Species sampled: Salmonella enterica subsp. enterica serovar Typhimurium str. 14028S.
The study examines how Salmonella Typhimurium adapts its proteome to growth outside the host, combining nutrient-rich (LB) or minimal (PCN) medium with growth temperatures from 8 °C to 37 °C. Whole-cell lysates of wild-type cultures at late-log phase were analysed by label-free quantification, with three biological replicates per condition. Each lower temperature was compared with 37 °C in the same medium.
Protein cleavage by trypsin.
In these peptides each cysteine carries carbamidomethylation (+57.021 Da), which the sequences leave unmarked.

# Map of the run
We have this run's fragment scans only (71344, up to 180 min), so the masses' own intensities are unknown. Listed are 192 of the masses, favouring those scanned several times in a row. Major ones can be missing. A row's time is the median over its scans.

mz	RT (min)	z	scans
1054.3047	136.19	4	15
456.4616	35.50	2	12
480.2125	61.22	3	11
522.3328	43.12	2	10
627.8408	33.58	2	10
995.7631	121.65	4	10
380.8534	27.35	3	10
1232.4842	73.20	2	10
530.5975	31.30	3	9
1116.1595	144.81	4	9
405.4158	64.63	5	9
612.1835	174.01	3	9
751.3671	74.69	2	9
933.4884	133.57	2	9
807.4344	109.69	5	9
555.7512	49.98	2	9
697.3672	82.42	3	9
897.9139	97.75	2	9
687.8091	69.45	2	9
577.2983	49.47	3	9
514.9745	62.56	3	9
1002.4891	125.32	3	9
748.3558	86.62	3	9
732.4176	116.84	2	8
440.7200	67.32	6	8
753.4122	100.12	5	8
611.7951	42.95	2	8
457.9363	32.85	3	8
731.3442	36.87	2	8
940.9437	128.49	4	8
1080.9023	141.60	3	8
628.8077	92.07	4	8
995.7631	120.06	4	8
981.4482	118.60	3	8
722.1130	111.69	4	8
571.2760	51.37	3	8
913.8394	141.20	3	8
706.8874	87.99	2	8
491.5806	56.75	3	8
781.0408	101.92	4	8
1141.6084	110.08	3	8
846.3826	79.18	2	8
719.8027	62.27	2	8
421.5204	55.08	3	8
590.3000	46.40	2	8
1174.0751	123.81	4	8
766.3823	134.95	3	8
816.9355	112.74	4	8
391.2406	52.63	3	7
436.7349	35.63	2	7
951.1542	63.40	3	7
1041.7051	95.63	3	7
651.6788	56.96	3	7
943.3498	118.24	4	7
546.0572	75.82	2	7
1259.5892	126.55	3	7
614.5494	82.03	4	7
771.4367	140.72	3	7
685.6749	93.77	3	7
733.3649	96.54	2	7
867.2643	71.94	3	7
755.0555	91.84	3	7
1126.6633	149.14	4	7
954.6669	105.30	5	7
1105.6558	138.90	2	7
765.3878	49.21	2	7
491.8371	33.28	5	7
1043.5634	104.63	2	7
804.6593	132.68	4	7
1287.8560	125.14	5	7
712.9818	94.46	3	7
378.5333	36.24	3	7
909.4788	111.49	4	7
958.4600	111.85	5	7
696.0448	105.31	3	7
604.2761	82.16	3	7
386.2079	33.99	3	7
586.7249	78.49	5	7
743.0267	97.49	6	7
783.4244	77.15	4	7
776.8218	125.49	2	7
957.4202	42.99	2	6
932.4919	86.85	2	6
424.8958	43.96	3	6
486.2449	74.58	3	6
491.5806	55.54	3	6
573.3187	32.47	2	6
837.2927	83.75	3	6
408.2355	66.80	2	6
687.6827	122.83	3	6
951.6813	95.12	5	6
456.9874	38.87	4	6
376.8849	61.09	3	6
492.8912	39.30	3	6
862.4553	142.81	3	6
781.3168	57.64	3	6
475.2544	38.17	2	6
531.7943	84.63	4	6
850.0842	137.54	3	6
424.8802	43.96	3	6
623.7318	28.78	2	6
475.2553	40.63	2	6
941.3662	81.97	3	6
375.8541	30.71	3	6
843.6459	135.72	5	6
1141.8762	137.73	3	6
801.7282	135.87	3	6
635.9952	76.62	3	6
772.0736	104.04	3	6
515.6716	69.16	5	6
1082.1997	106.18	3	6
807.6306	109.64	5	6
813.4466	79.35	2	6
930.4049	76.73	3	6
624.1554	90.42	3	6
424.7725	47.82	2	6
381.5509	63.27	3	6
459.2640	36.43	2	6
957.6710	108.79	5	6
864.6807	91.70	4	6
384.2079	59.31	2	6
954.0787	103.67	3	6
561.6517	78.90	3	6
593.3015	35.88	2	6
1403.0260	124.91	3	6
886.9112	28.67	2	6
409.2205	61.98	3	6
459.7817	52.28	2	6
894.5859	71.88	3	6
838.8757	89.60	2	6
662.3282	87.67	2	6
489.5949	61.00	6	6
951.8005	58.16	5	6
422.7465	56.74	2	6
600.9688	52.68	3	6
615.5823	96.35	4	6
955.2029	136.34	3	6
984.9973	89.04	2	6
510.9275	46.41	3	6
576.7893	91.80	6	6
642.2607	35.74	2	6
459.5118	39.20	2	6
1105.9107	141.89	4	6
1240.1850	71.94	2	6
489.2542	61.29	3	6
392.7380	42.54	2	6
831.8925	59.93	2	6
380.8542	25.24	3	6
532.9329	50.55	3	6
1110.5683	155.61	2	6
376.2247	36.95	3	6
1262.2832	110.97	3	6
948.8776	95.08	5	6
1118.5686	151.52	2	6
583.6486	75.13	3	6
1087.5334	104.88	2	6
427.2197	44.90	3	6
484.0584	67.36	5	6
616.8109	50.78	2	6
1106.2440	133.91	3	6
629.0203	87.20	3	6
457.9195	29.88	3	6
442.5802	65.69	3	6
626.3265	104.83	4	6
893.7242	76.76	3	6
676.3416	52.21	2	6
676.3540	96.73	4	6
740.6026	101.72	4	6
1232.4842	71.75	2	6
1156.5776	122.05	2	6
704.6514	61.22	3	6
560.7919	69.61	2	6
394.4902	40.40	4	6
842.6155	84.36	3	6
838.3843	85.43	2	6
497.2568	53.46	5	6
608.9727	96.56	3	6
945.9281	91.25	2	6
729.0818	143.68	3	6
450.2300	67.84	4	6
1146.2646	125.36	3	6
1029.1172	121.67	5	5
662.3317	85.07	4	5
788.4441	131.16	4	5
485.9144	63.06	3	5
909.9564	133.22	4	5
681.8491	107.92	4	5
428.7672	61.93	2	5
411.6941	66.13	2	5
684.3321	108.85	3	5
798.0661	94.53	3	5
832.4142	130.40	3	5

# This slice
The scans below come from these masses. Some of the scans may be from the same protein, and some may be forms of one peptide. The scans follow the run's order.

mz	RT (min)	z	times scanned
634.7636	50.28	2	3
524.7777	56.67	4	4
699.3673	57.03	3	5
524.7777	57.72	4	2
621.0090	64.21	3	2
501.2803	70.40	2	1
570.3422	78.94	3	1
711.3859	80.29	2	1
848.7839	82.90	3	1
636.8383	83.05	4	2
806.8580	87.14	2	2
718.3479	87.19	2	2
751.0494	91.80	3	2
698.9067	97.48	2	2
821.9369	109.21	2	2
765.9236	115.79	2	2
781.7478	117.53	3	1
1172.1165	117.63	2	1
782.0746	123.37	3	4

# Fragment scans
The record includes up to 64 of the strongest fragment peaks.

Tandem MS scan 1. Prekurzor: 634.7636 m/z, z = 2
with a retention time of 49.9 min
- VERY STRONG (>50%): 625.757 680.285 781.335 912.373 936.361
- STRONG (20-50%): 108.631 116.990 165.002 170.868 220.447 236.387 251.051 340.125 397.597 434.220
Candidates, best first:
  QNNMTMDQMR - very likely
Protein: Chaperone SurA (surA, Q7CR87)
Assigned peaks:
  434.220 y3+ +QMR
  680.285 y5+ +MD
  781.335 y6+ +T
  912.373 y7+ +M
  340.125 b3-NH3+
  625.757 precursor-H2O++

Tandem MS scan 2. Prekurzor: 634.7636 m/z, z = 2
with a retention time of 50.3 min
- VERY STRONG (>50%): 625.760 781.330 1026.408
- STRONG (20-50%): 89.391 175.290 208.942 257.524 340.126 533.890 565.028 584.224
Candidates, best first:
  QNNMTMDQMR - toss-up
Protein: Chaperone SurA (surA, Q7CR87), if the peptide is right
Assigned peaks:
  781.330 y6+
  1026.408 y8+ +NM
  340.126 b3-NH3+
  625.760 precursor-H2O++

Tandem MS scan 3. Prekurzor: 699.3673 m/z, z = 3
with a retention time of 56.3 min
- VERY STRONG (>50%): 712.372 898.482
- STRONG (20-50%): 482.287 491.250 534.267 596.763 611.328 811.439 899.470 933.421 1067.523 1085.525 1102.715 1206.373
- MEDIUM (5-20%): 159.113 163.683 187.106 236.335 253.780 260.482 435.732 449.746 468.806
Candidates, best first:
  VNDLRGQSQSISVTEVHAR - very likely
Protein: Chaperone SurA (surA, Q7CR87)
Assigned peaks:
  482.287 y4+
  611.328 y5+ +E
  712.372 y6+ +T
  811.439 y7+ +V
  898.482 y8+ +S
  449.746 y8++
  435.732 b8++
  1085.525 b10+ +QS
  491.250 b9-NH3++
  1067.523 b10-H2O+
  534.267 b10-H2O++

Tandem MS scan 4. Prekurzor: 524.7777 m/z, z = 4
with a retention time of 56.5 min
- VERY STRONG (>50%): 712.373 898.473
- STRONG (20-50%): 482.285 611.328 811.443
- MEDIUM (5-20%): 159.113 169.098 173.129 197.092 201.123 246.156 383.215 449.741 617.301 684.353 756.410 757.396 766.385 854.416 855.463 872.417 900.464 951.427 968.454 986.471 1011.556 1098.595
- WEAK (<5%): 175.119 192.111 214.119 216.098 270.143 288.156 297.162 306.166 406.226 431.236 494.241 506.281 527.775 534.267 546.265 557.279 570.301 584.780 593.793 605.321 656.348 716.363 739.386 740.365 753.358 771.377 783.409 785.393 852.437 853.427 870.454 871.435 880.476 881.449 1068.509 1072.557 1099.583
Same neutral mass as scan 3, in a different charge state and at about the same time. Recurring here: that scan's y4+, y5+, y6+, y7+, y8+ and y8++.
Candidates, best first:
  VNDLRGQSQSISVTEVHAR - near certain
Protein: Chaperone SurA (surA, Q7CR87)
Assigned peaks:
  175.119 y1+ +R
  246.156 y2+ +A
  383.215 y3+ +H
  192.111 y3++
  482.285 y4+ +V
  611.328 y5+ +E
  306.166 y5++
  712.373 y6+ +T
  811.443 y7+ +V
  406.226 y7++
  898.473 y8+ +S
  449.741 y8++
  1011.556 y9+ +I
  506.281 y9++
  1098.595 y10+ +S
  214.119 b2+ +VN
  783.409 b7+
  870.454 b8+ +S
  297.162 y5-H2O++
  881.449 y8-NH3+
  605.321 y11-NH3++
  197.092 b2-NH3+
  766.385 b7-NH3+
  852.437 b8-H2O+
  853.427 b8-NH3+
  1068.509 b10-NH3+
  534.267 b10-H2O++
  684.353 b13-NH3++
  173.129 int SI-CO
  201.123 int SI
  216.098 int QS
  270.143 int SIS-H2O
  288.156 int SIS

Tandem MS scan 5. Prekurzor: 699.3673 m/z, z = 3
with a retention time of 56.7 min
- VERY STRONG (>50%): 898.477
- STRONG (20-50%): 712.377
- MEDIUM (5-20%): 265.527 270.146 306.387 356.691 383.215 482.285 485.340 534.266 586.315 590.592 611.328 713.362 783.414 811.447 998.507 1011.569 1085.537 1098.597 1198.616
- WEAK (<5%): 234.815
The same precursor as scan 3 and at about the same time. Recurring here: scan 3's b10+, y4+, y5+, y6+, y7+ and y8+.
Candidates, best first:
  VNDLRGQSQSISVTEVHAR - near certain
Protein: Chaperone SurA (surA, Q7CR87)
Assigned peaks:
  383.215 y3+ +HAR
  482.285 y4+ +V
  611.328 y5+ +E
  712.377 y6+ +T
  356.691 y6++
  811.447 y7+ +V
  898.477 y8+ +S
  1011.569 y9+ +I
  1098.597 y10+ +S
  783.414 b7+
  998.507 b9+ +SQ
  1085.537 b10+ +S
  1198.616 b11+ +I
  534.266 b10-H2O++

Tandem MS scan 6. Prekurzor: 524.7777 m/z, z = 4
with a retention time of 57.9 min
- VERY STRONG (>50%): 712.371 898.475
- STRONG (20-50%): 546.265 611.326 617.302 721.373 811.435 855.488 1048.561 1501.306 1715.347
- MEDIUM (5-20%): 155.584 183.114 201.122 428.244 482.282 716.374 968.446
The same precursor as scan 4. The peaks in common include scan 4's y4+, y5+, y6+, y7+ and y8+.
Candidates, best first:
  VNDLRGQSQSISVTEVHAR - very likely
Protein: Chaperone SurA (surA, Q7CR87)
Assigned peaks:
  482.282 y4+
  611.326 y5+ +E
  712.371 y6+ +T
  811.435 y7+ +V
  898.475 y8+ +S
  721.373 y13++
  183.114 int SI-H2O
  201.122 int SI

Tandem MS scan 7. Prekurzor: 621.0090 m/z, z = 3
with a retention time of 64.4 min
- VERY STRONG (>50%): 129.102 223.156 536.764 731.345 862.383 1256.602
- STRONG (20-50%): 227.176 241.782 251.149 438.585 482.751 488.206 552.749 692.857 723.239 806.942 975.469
Candidates, best first:
  HILLKPSPIMNDQQAR - very likely
Protein: Chaperone SurA (surA, Q7CR87)
Assigned peaks:
  731.345 y6+
  862.383 y7+ +M
  975.469 y8+ +I
  536.764 y9++ +P
  1256.602 y11+ +PS
  692.857 y12++ +K
  251.149 b2+ +HI
  223.156 a2+
  227.176 int IL

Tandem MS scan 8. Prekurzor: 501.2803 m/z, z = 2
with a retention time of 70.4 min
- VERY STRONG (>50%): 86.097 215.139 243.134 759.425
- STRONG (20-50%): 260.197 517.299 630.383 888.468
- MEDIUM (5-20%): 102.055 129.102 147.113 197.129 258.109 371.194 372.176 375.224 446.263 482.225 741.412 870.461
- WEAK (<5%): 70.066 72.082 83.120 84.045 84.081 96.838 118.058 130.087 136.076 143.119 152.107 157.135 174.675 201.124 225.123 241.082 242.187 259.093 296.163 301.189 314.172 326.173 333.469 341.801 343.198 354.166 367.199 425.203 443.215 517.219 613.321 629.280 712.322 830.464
Candidates, best first:
  LEEIAADIK - near certain
Protein: Chaperone SurA (surA, Q7CR87)
Assigned peaks:
  147.113 y1+ +K
  260.197 y2+ +I
  375.224 y3+ +D
  446.263 y4+ +A
  517.299 y5+ +A
  630.383 y6+ +I
  759.425 y7+ +E
  888.468 y8+ +E
  243.134 b2+ +LE
  372.176 b3+ +E
  129.102 y1-H2O+
  130.087 y1-NH3+
  242.187 y2-H2O+
  741.412 y7-H2O+
  870.461 y8-H2O+
  225.123 b2-H2O+
  354.166 b3-H2O+
  215.139 a2+
  241.082 int EE-H2O
  258.109 int AAD
  259.093 int EE
  296.163 int EIA-H2O
  314.172 int EIA
  371.194 int IAAD
  443.215 int EEIA
  84.045 immonium E-H2O
  84.081 immonium K-NH3
  86.097 immonium L/I
  102.055 immonium E

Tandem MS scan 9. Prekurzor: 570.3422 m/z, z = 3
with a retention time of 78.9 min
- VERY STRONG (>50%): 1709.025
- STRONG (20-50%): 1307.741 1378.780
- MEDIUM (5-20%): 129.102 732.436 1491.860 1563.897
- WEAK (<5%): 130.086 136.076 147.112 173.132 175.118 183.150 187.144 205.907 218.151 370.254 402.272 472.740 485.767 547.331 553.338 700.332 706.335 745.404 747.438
Candidates, best first:
  RRITVLPQEVDALAK - near certain
Protein: Chaperone SurA (surA, Q7CR87)
Assigned peaks:
  147.112 y1+ +K
  218.151 y2+ +A
  402.272 y4+ +AL
  745.404 y7+ +EVD
  485.767 y9++ +PQ
  370.254 b6++
  547.331 b9++ +PQE
  1307.741 b11+ +VD
  1378.780 b12+ +A
  1491.860 b13+ +L
  129.102 y1-H2O+
  130.086 y1-NH3+

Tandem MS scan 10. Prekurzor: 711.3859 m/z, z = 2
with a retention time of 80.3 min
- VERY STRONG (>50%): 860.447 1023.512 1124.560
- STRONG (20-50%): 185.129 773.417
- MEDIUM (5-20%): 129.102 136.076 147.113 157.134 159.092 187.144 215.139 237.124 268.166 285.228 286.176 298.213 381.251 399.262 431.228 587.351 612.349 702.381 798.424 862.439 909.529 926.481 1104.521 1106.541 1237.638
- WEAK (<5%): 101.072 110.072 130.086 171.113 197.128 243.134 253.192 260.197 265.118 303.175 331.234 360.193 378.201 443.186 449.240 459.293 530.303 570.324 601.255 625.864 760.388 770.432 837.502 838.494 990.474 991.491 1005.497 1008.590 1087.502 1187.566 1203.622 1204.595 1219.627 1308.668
Candidates, best first:
  LAITYSADQQALK - near certain
Protein: Chaperone SurA (surA, Q7CR87)
Assigned peaks:
  147.113 y1+ +K
  260.197 y2+ +L
  331.234 y3+ +A
  459.293 y4+ +Q
  587.351 y5+ +Q
  702.381 y6+ +D
  773.417 y7+ +A
  860.447 y8+ +S
  1023.512 y9+ +Y
  1124.560 y10+ +T
  1237.638 y11+ +I
  185.129 b2+ +LA
  298.213 b3+ +I
  399.262 b4+ +T
  129.102 y1-H2O+
  130.086 y1-NH3+
  570.324 y5-NH3+
  1005.497 y9-H2O+
  1106.541 y10-H2O+
  1219.627 y11-H2O+
  381.251 b4-H2O+
  157.134 a2+
  187.144 int IT-CO
  197.128 int IT-H2O
  215.139 int IT
  237.124 int TY-CO
  265.118 int TY
  268.166 int AIT-H2O
  286.176 int AIT
  360.193 int ITY-H2O
  378.201 int ITY
  443.186 int ADQQ
  449.240 int AITY
  101.072 immonium Q
  136.076 immonium Y
Apparently also in the isolation window: RIAEAAWQVNETTENIGAR/3 at m/z 710.36, with y5+ 530.303, b6+ 612.349, b7+ 798.424, b8+ 926.481

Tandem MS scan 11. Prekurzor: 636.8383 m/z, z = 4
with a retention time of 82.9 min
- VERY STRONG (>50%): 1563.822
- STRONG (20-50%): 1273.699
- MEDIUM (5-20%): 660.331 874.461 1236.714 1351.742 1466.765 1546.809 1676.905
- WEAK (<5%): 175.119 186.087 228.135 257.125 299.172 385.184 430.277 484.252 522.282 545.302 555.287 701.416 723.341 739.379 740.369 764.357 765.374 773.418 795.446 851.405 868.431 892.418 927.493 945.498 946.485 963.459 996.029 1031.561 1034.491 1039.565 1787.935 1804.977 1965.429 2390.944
Candidates, best first:
  LNAGQAGQQLPDDATLRHQILER - near certain
Protein: Chaperone SurA (surA, Q7CR87)
Assigned peaks:
  175.119 y1+ +R
  795.446 y6+
  1236.714 y10+
  1351.742 y11+ +D
  1466.765 y12+ +D
  1563.822 y13+ +P
  1676.905 y14+ +L
  1804.977 y15+ +Q
  228.135 b2+ +LN
  299.172 b3+ +A
  484.252 b5+ +GQ
  555.287 b6+ +A
  740.369 b8+ +GQ
  868.431 b9+ +Q
  1546.809 y13-NH3+
  773.418 y13-H2O++
  1787.935 y15-NH3+
  723.341 b8-NH3+
  851.405 b9-NH3+
  186.087 int NA
  257.125 int QQ
  385.184 int QAGQ
Apparently also in the isolation window: TRYVDEQAATLDDALAR/3 at m/z 636.66, with y4+ 430.277, y5+ 545.302, y6+ 660.331, b6+ 764.357, y8+ 874.461, b7+ 892.418, y9+ 945.498, b8+ 963.459, b9+ 1034.491

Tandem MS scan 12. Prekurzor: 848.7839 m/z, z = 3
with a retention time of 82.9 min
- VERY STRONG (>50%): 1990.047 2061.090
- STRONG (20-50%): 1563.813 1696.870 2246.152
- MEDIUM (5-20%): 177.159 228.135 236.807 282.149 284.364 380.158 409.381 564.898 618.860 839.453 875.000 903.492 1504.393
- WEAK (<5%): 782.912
Candidates, best first:
  LNAGQAGQQLPDDATLRHQILER - very likely
Protein: Chaperone SurA (surA, Q7CR87)
Assigned peaks:
  618.860 y10++
  1563.813 y13+ +PDD
  1990.047 y17+
  2061.090 y18+ +A
  2246.152 y20+ +GQ
  228.135 b2+ +LN
  282.149 b3-NH3+

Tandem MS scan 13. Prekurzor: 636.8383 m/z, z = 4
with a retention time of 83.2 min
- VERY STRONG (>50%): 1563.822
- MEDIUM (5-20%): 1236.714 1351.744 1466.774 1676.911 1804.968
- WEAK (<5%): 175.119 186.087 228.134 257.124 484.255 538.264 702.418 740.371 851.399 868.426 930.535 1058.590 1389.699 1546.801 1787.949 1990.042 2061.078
Same precursor as scan 11 and at about the same time. Recurring here: that scan's b9+, y1+, y10+, y11+, y12+, y13+, y14+ and y15+.
Candidates, best first:
  LNAGQAGQQLPDDATLRHQILER - very likely
Protein: Chaperone SurA (surA, Q7CR87)
Assigned peaks:
  175.119 y1+ +R
  1236.714 y10+
  1351.744 y11+ +D
  1466.774 y12+ +D
  1563.822 y13+ +P
  1676.911 y14+ +L
  1804.968 y15+ +Q
  1990.042 y17+ +GQ
  2061.078 y18+ +A
  228.134 b2+ +LN
  484.255 b5+ +AGQ
  740.371 b8+ +AGQ
  868.426 b9+ +Q
  1546.801 y13-NH3+
  1787.949 y15-NH3+
  538.264 b6-NH3+
  851.399 b9-NH3+
  186.087 int NA
  257.124 int QQ

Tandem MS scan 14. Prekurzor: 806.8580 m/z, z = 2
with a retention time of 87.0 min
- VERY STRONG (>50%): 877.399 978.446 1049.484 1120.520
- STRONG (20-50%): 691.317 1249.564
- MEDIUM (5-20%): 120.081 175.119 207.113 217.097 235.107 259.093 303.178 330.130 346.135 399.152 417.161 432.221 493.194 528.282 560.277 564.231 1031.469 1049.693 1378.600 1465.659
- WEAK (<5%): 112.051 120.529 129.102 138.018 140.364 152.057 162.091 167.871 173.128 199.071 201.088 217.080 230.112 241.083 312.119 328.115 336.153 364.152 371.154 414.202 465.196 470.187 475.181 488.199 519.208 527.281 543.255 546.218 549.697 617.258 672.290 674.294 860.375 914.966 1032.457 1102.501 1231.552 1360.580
Candidates, best first:
  FSEEAATWMQEQR - near certain
Protein: Chaperone SurA (surA, Q7CR87)
Assigned peaks:
  175.119 y1+ +R
  303.178 y2+ +Q
  432.221 y3+ +E
  560.277 y4+ +Q
  691.317 y5+ +M
  877.399 y6+ +W
  978.446 y7+ +T
  1049.484 y8+ +A
  1120.520 y9+ +A
  1249.564 y10+ +E
  1378.600 y11+ +E
  235.107 b2+ +FS
  364.152 b3+ +E
  493.194 b4+ +E
  564.231 b5+ +A
  543.255 y4-NH3+
  674.294 y5-NH3+
  860.375 y6-NH3+
  1031.469 y8-H2O+
  1032.457 y8-NH3+
  1102.501 y9-H2O+
  1231.552 y10-H2O+
  217.097 b2-H2O+
  346.135 b3-H2O+
  475.181 b4-H2O+
  546.218 b5-H2O+
  617.258 b6-H2O+
  207.113 a2+
  336.153 a3+
  465.196 a4+
  199.071 int SE-H2O
  201.088 int EA
  217.080 int SE
  241.083 int EE-H2O
  259.093 int EE
  312.119 int EEA-H2O
  330.130 int EEA
  417.161 int SEEA
  120.081 immonium F

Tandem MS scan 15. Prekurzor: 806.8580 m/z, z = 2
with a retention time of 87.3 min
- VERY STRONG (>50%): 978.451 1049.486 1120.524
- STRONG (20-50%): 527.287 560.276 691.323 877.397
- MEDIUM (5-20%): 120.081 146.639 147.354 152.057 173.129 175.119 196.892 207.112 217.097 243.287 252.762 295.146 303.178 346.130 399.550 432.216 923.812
Same precursor as scan 14 and at about the same time. Recurring here: that scan's y2+, y3+, y4+, y5+, y6+, y7+, y8+ and y9+.
Candidates, best first:
  FSEEAATWMQEQR - near certain
Protein: Chaperone SurA (surA, Q7CR87)
Assigned peaks:
  175.119 y1+ +R
  303.178 y2+ +Q
  432.216 y3+ +E
  560.276 y4+ +Q
  691.323 y5+ +M
  877.397 y6+ +W
  978.451 y7+ +T
  1049.486 y8+ +A
  1120.524 y9+ +A
  217.097 b2-H2O+
  207.112 a2+
  120.081 immonium F

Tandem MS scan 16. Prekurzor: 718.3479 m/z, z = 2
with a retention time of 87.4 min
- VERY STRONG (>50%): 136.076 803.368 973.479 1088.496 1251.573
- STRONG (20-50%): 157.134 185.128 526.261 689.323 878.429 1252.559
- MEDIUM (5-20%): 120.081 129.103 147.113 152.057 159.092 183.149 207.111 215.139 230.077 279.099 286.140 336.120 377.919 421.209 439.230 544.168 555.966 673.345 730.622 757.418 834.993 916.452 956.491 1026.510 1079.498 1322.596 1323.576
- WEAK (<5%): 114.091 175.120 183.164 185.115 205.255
Candidates, best first:
  LAYDGLNYSTYR - near certain
Protein: Chaperone SurA (surA, Q7CR87)
Assigned peaks:
  175.120 y1+ +R
  439.230 y3+ +TY
  526.261 y4+ +S
  689.323 y5+ +Y
  803.368 y6+ +N
  916.452 y7+ +L
  973.479 y8+ +G
  1088.496 y9+ +D
  1251.573 y10+ +Y
  1322.596 y11+ +A
  185.128 b2+ +LA
  157.134 a2+
  279.099 int YD
  286.140 int DGL
  336.120 int YDG
  136.076 immonium Y

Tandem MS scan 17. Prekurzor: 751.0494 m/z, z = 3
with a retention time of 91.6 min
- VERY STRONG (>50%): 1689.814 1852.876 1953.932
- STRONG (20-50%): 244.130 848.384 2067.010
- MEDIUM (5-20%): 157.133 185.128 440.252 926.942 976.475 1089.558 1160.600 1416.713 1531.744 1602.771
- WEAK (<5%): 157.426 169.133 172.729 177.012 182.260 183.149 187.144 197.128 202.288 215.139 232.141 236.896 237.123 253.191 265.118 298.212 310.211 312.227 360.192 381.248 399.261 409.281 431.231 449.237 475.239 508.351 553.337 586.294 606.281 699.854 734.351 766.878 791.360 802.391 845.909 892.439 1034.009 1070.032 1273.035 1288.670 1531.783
Against scan 10, this peptide measures about 829.37 Da heavier. The peaks in common include scan 10's b2+, b3+ and b4+. Moved by the same mass: that scan's y1+ to 976.475 (y9+ here), y2+ to 1089.558 (y10+ here), y3+ to 1160.600 (y11+ here), y4+ to 1288.670 (y12+ here), y5+ to 1416.713 (y13+ here).
Candidates, best first:
  LAITYSADQQALKGGQMGWGR - near certain
Protein: Chaperone SurA (surA, Q7CR87)
Assigned peaks:
  232.141 y2+ +GR
  475.239 y4+ +GW
  606.281 y5+ +M
  791.360 y7+ +GQ
  848.384 y8+ +G
  976.475 y9+ +K
  1089.558 y10+ +L
  1160.600 y11+ +A
  1288.670 y12+ +Q
  1416.713 y13+ +Q
  1531.744 y14+ +D
  1602.771 y15+ +A
  1689.814 y16+ +S
  1852.876 y17+ +Y
  926.942 y17++
  1953.932 y18+ +T
  2067.010 y19+ +I
  1034.009 y19++
  185.128 b2+ +LA
  298.212 b3+ +I
  399.261 b4+ +T
  381.248 b4-H2O+
  157.133 a2+
  187.144 int IT-CO
  197.128 int IT-H2O
  215.139 int IT
  237.123 int TY-CO
  265.118 int TY
  449.237 int AITY

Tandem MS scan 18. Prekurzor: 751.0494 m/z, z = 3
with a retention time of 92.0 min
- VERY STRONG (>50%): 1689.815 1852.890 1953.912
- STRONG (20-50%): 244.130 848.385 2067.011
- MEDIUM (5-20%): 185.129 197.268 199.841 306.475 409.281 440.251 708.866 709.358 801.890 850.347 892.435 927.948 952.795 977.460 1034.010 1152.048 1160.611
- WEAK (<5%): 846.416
The same precursor as scan 17 and at about the same time. Recurring here: that scan's b2+, y8+, y11+, y16+, y17+, y18+, y19+ and y19++.
Candidates, best first:
  LAITYSADQQALKGGQMGWGR - very likely
Protein: Chaperone SurA (surA, Q7CR87)
Assigned peaks:
  848.385 y8+
  1160.611 y11+ +ALK
  708.866 y13++ +QQ
  801.890 y15++ +AD
  1689.815 y16+ +S
  1852.890 y17+ +Y
  1953.912 y18+ +T
  977.460 y18++
  2067.011 y19+ +I
  1034.010 y19++
  185.129 b2+ +LA

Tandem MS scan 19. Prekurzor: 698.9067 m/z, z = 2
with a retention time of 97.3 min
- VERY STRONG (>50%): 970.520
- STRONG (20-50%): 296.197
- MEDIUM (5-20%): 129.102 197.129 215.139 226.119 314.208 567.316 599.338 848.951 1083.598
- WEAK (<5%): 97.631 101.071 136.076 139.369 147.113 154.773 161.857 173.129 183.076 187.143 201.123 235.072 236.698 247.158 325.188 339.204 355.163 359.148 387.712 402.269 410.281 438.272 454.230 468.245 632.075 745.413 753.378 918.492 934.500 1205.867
Compared with scan 9, this peptide measures about 312.21 Da lighter. The peaks in common include that scan's y1+, y4+ and y7+.
Candidates, best first:
  ITVLPQEVDALAK - near certain
Protein: Chaperone SurA (surA, Q7CR87)
Assigned peaks:
  147.113 y1+ +K
  402.269 y4+ +ALA
  745.413 y7+ +EVD
  970.520 y9+ +PQ
  1083.598 y10+ +L
  215.139 b2+ +IT
  314.208 b3+ +V
  129.102 y1-H2O+
  201.123 y2-NH3+
  599.338 y6-NH3+
  197.129 b2-H2O+
  296.197 b3-H2O+
  187.143 a2+
  226.119 int PQ
  339.204 int LPQ
  355.163 int PQE
  438.272 int VLPQ
  454.230 int PQEV
  468.245 int LPQE
  101.071 immonium Q

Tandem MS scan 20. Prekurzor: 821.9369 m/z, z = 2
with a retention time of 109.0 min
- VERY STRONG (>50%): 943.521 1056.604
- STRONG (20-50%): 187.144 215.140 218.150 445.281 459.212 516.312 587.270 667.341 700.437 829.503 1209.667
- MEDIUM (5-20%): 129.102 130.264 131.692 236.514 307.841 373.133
Candidates, best first:
  ITDEQLDQAIANIAK - near certain
Protein: Chaperone SurA (surA, Q7CR87)
Assigned peaks:
  218.150 y2+ +AK
  445.281 y4+ +NI
  516.312 y5+ +A
  700.437 y7+ +AI
  943.521 y9+ +DQ
  1056.604 y10+ +L
  215.140 b2+ +IT
  459.212 b4+ +DE
  587.270 b5+ +Q
  129.102 y1-H2O+
  187.144 a2+

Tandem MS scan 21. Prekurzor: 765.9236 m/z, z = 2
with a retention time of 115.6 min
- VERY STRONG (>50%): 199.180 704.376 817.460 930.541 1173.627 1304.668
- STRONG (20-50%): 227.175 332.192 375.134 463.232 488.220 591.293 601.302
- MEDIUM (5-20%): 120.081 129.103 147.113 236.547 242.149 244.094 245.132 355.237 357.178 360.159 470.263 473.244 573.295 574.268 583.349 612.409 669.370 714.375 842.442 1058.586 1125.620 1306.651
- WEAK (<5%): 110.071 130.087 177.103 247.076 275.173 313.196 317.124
Candidates, best first:
  LIMDQIILQMGQK - near certain
Protein: Chaperone SurA (surA, Q7CR87)
Assigned peaks:
  147.113 y1+ +K
  275.173 y2+ +Q
  332.192 y3+ +G
  463.232 y4+ +M
  591.293 y5+ +Q
  704.376 y6+ +L
  817.460 y7+ +I
  930.541 y8+ +I
  1173.627 y10+ +DQ
  1304.668 y11+ +M
  227.175 b2+ +LI
  473.244 b4+ +MD
  601.302 b5+ +Q
  129.103 y1-H2O+
  130.087 y1-NH3+
  574.268 y5-NH3+
  199.180 a2+
  242.149 int QI
  244.094 int DQ
  245.132 int IM
  247.076 int MD
  355.237 int QII
  357.178 int DQI
  360.159 int IMD
  375.134 int MDQ
  470.263 int DQII
  488.220 int IMDQ

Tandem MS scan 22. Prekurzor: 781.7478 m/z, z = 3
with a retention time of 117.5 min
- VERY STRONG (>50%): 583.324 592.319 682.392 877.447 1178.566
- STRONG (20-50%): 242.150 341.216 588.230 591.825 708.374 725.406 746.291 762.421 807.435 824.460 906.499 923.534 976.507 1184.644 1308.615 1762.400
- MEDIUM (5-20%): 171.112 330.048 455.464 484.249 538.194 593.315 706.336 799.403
Candidates, best first:
  VAAVVNNGVVLESDVDGLMQSVK - near certain
Protein: Chaperone SurA (surA, Q7CR87)
Assigned peaks:
  592.319 y5+
  762.421 y7+ +GL
  877.447 y8+ +D
  976.507 y9+ +V
  1178.566 y11+ +SD
  171.112 b2+ +VA
  242.150 b3+ +A
  341.216 b4+ +V
  725.406 b8+
  824.460 b9+ +V
  923.534 b10+ +V
  708.374 b8-NH3+
  807.435 b9-NH3+
  906.499 b10-NH3+

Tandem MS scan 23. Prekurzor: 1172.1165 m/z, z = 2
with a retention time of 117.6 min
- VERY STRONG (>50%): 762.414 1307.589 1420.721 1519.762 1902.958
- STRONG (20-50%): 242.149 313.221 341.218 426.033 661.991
Same neutral mass as scan 22, in a different charge state and at about the same time. The peaks in common include that scan's b3+, b4+ and y7+.
Candidates, best first:
  VAAVVNNGVVLESDVDGLMQSVK - very likely
Protein: Chaperone SurA (surA, Q7CR87)
Assigned peaks:
  762.414 y7+
  1519.762 y14+
  242.149 b3+ +VAA
  341.218 b4+ +V
  313.221 a4+

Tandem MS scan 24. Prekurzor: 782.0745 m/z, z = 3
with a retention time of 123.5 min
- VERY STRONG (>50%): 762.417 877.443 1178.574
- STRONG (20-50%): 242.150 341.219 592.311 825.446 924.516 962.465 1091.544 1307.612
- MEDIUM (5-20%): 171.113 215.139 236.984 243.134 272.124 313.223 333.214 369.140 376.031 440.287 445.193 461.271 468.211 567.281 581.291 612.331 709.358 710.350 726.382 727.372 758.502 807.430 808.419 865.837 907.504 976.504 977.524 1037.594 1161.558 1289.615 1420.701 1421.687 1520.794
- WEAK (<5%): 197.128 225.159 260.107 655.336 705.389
Against scan 22, the neutral mass is about 0.98 Da heavier. Shared peaks include scan 22's b2+, b3+, b4+, y5+, y7+, y8+, y9+ and y11+. Shifted by that mass: that scan's b8+ to 726.382, b9+ to 825.446, b10+ to 924.516.
Candidates, best first:
  VAAVVNN[Deamidated]GVVLESDVDGLMQSVK - likely
  VAAVVN[Deamidated]NGVVLESDVDGLMQSVK - long shot
Protein: Chaperone SurA (surA, Q7CR87)
Assigned peaks, taking the likeliest candidate:
  333.214 y3+ +SVK
  461.271 y4+ +Q
  592.311 y5+ +M
  705.389 y6+ +L
  762.417 y7+ +G
  877.443 y8+ +D
  976.504 y9+ +V
  1091.544 y10+ +D
  1178.574 y11+ +S
  1307.612 y12+ +E
  1420.701 y13+ +L
  171.113 b2+ +VA
  242.150 b3+ +A
  341.219 b4+ +V
  440.287 b5+ +V
  726.382 b8+ +NN[Deamidated]G
  825.446 b9+ +V
  924.516 b10+ +V
  1037.594 b11+ +L
  1161.558 y11-NH3+
  1289.615 y12-H2O+
  709.358 b8-NH3+
  807.430 b9-H2O+
  808.419 b9-NH3+
  313.223 a4+
  215.139 int LE-CO
  243.134 int LE
  260.107 int MQ
  272.124 int N[Deamidated]GV
  445.193 int LESD

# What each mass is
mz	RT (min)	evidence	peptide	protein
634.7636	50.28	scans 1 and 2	QNNMTMDQMR	surA
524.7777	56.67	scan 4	VNDLRGQSQSISVTEVHAR	surA
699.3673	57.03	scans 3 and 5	VNDLRGQSQSISVTEVHAR	surA
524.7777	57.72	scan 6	VNDLRGQSQSISVTEVHAR	surA
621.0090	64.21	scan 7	HILLKPSPIMNDQQAR	surA
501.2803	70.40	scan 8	LEEIAADIK	surA
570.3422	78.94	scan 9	RRITVLPQEVDALAK	surA
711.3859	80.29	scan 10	LAITYSADQQALK	surA
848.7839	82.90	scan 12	LNAGQAGQQLPDDATLRHQILER	surA
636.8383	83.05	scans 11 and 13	LNAGQAGQQLPDDATLRHQILER	surA
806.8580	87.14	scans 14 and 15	FSEEAATWMQEQR	surA
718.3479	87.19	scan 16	LAYDGLNYSTYR	surA
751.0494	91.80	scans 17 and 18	LAITYSADQQALKGGQMGWGR	surA
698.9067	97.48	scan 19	ITVLPQEVDALAK	surA
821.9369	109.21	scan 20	ITDEQLDQAIANIAK	surA
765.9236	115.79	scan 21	LIMDQIILQMGQK	surA
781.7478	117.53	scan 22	VAAVVNNGVVLESDVDGLMQSVK	surA
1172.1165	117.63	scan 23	VAAVVNNGVVLESDVDGLMQSVK	surA
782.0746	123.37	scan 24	VAAVVNN[Deamidated]GVVLESDVDGLMQSVK (site uncertain)	surA

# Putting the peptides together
- Scans 1, 3, 4, 5, 6, 7, 8, 9, 10, 11, 12, 13, 14, 15, 16, 17, 18, 19, 20, 21, 22, 23 and 24: 14 peptides of Chaperone SurA (surA, Q7CR87). These scans cover residues 28-86, 91-115, 118-129, 148-162, 215-235, 270-304, 307-315 and 406-418 of its 428 residues. Scan 2 may belong here too.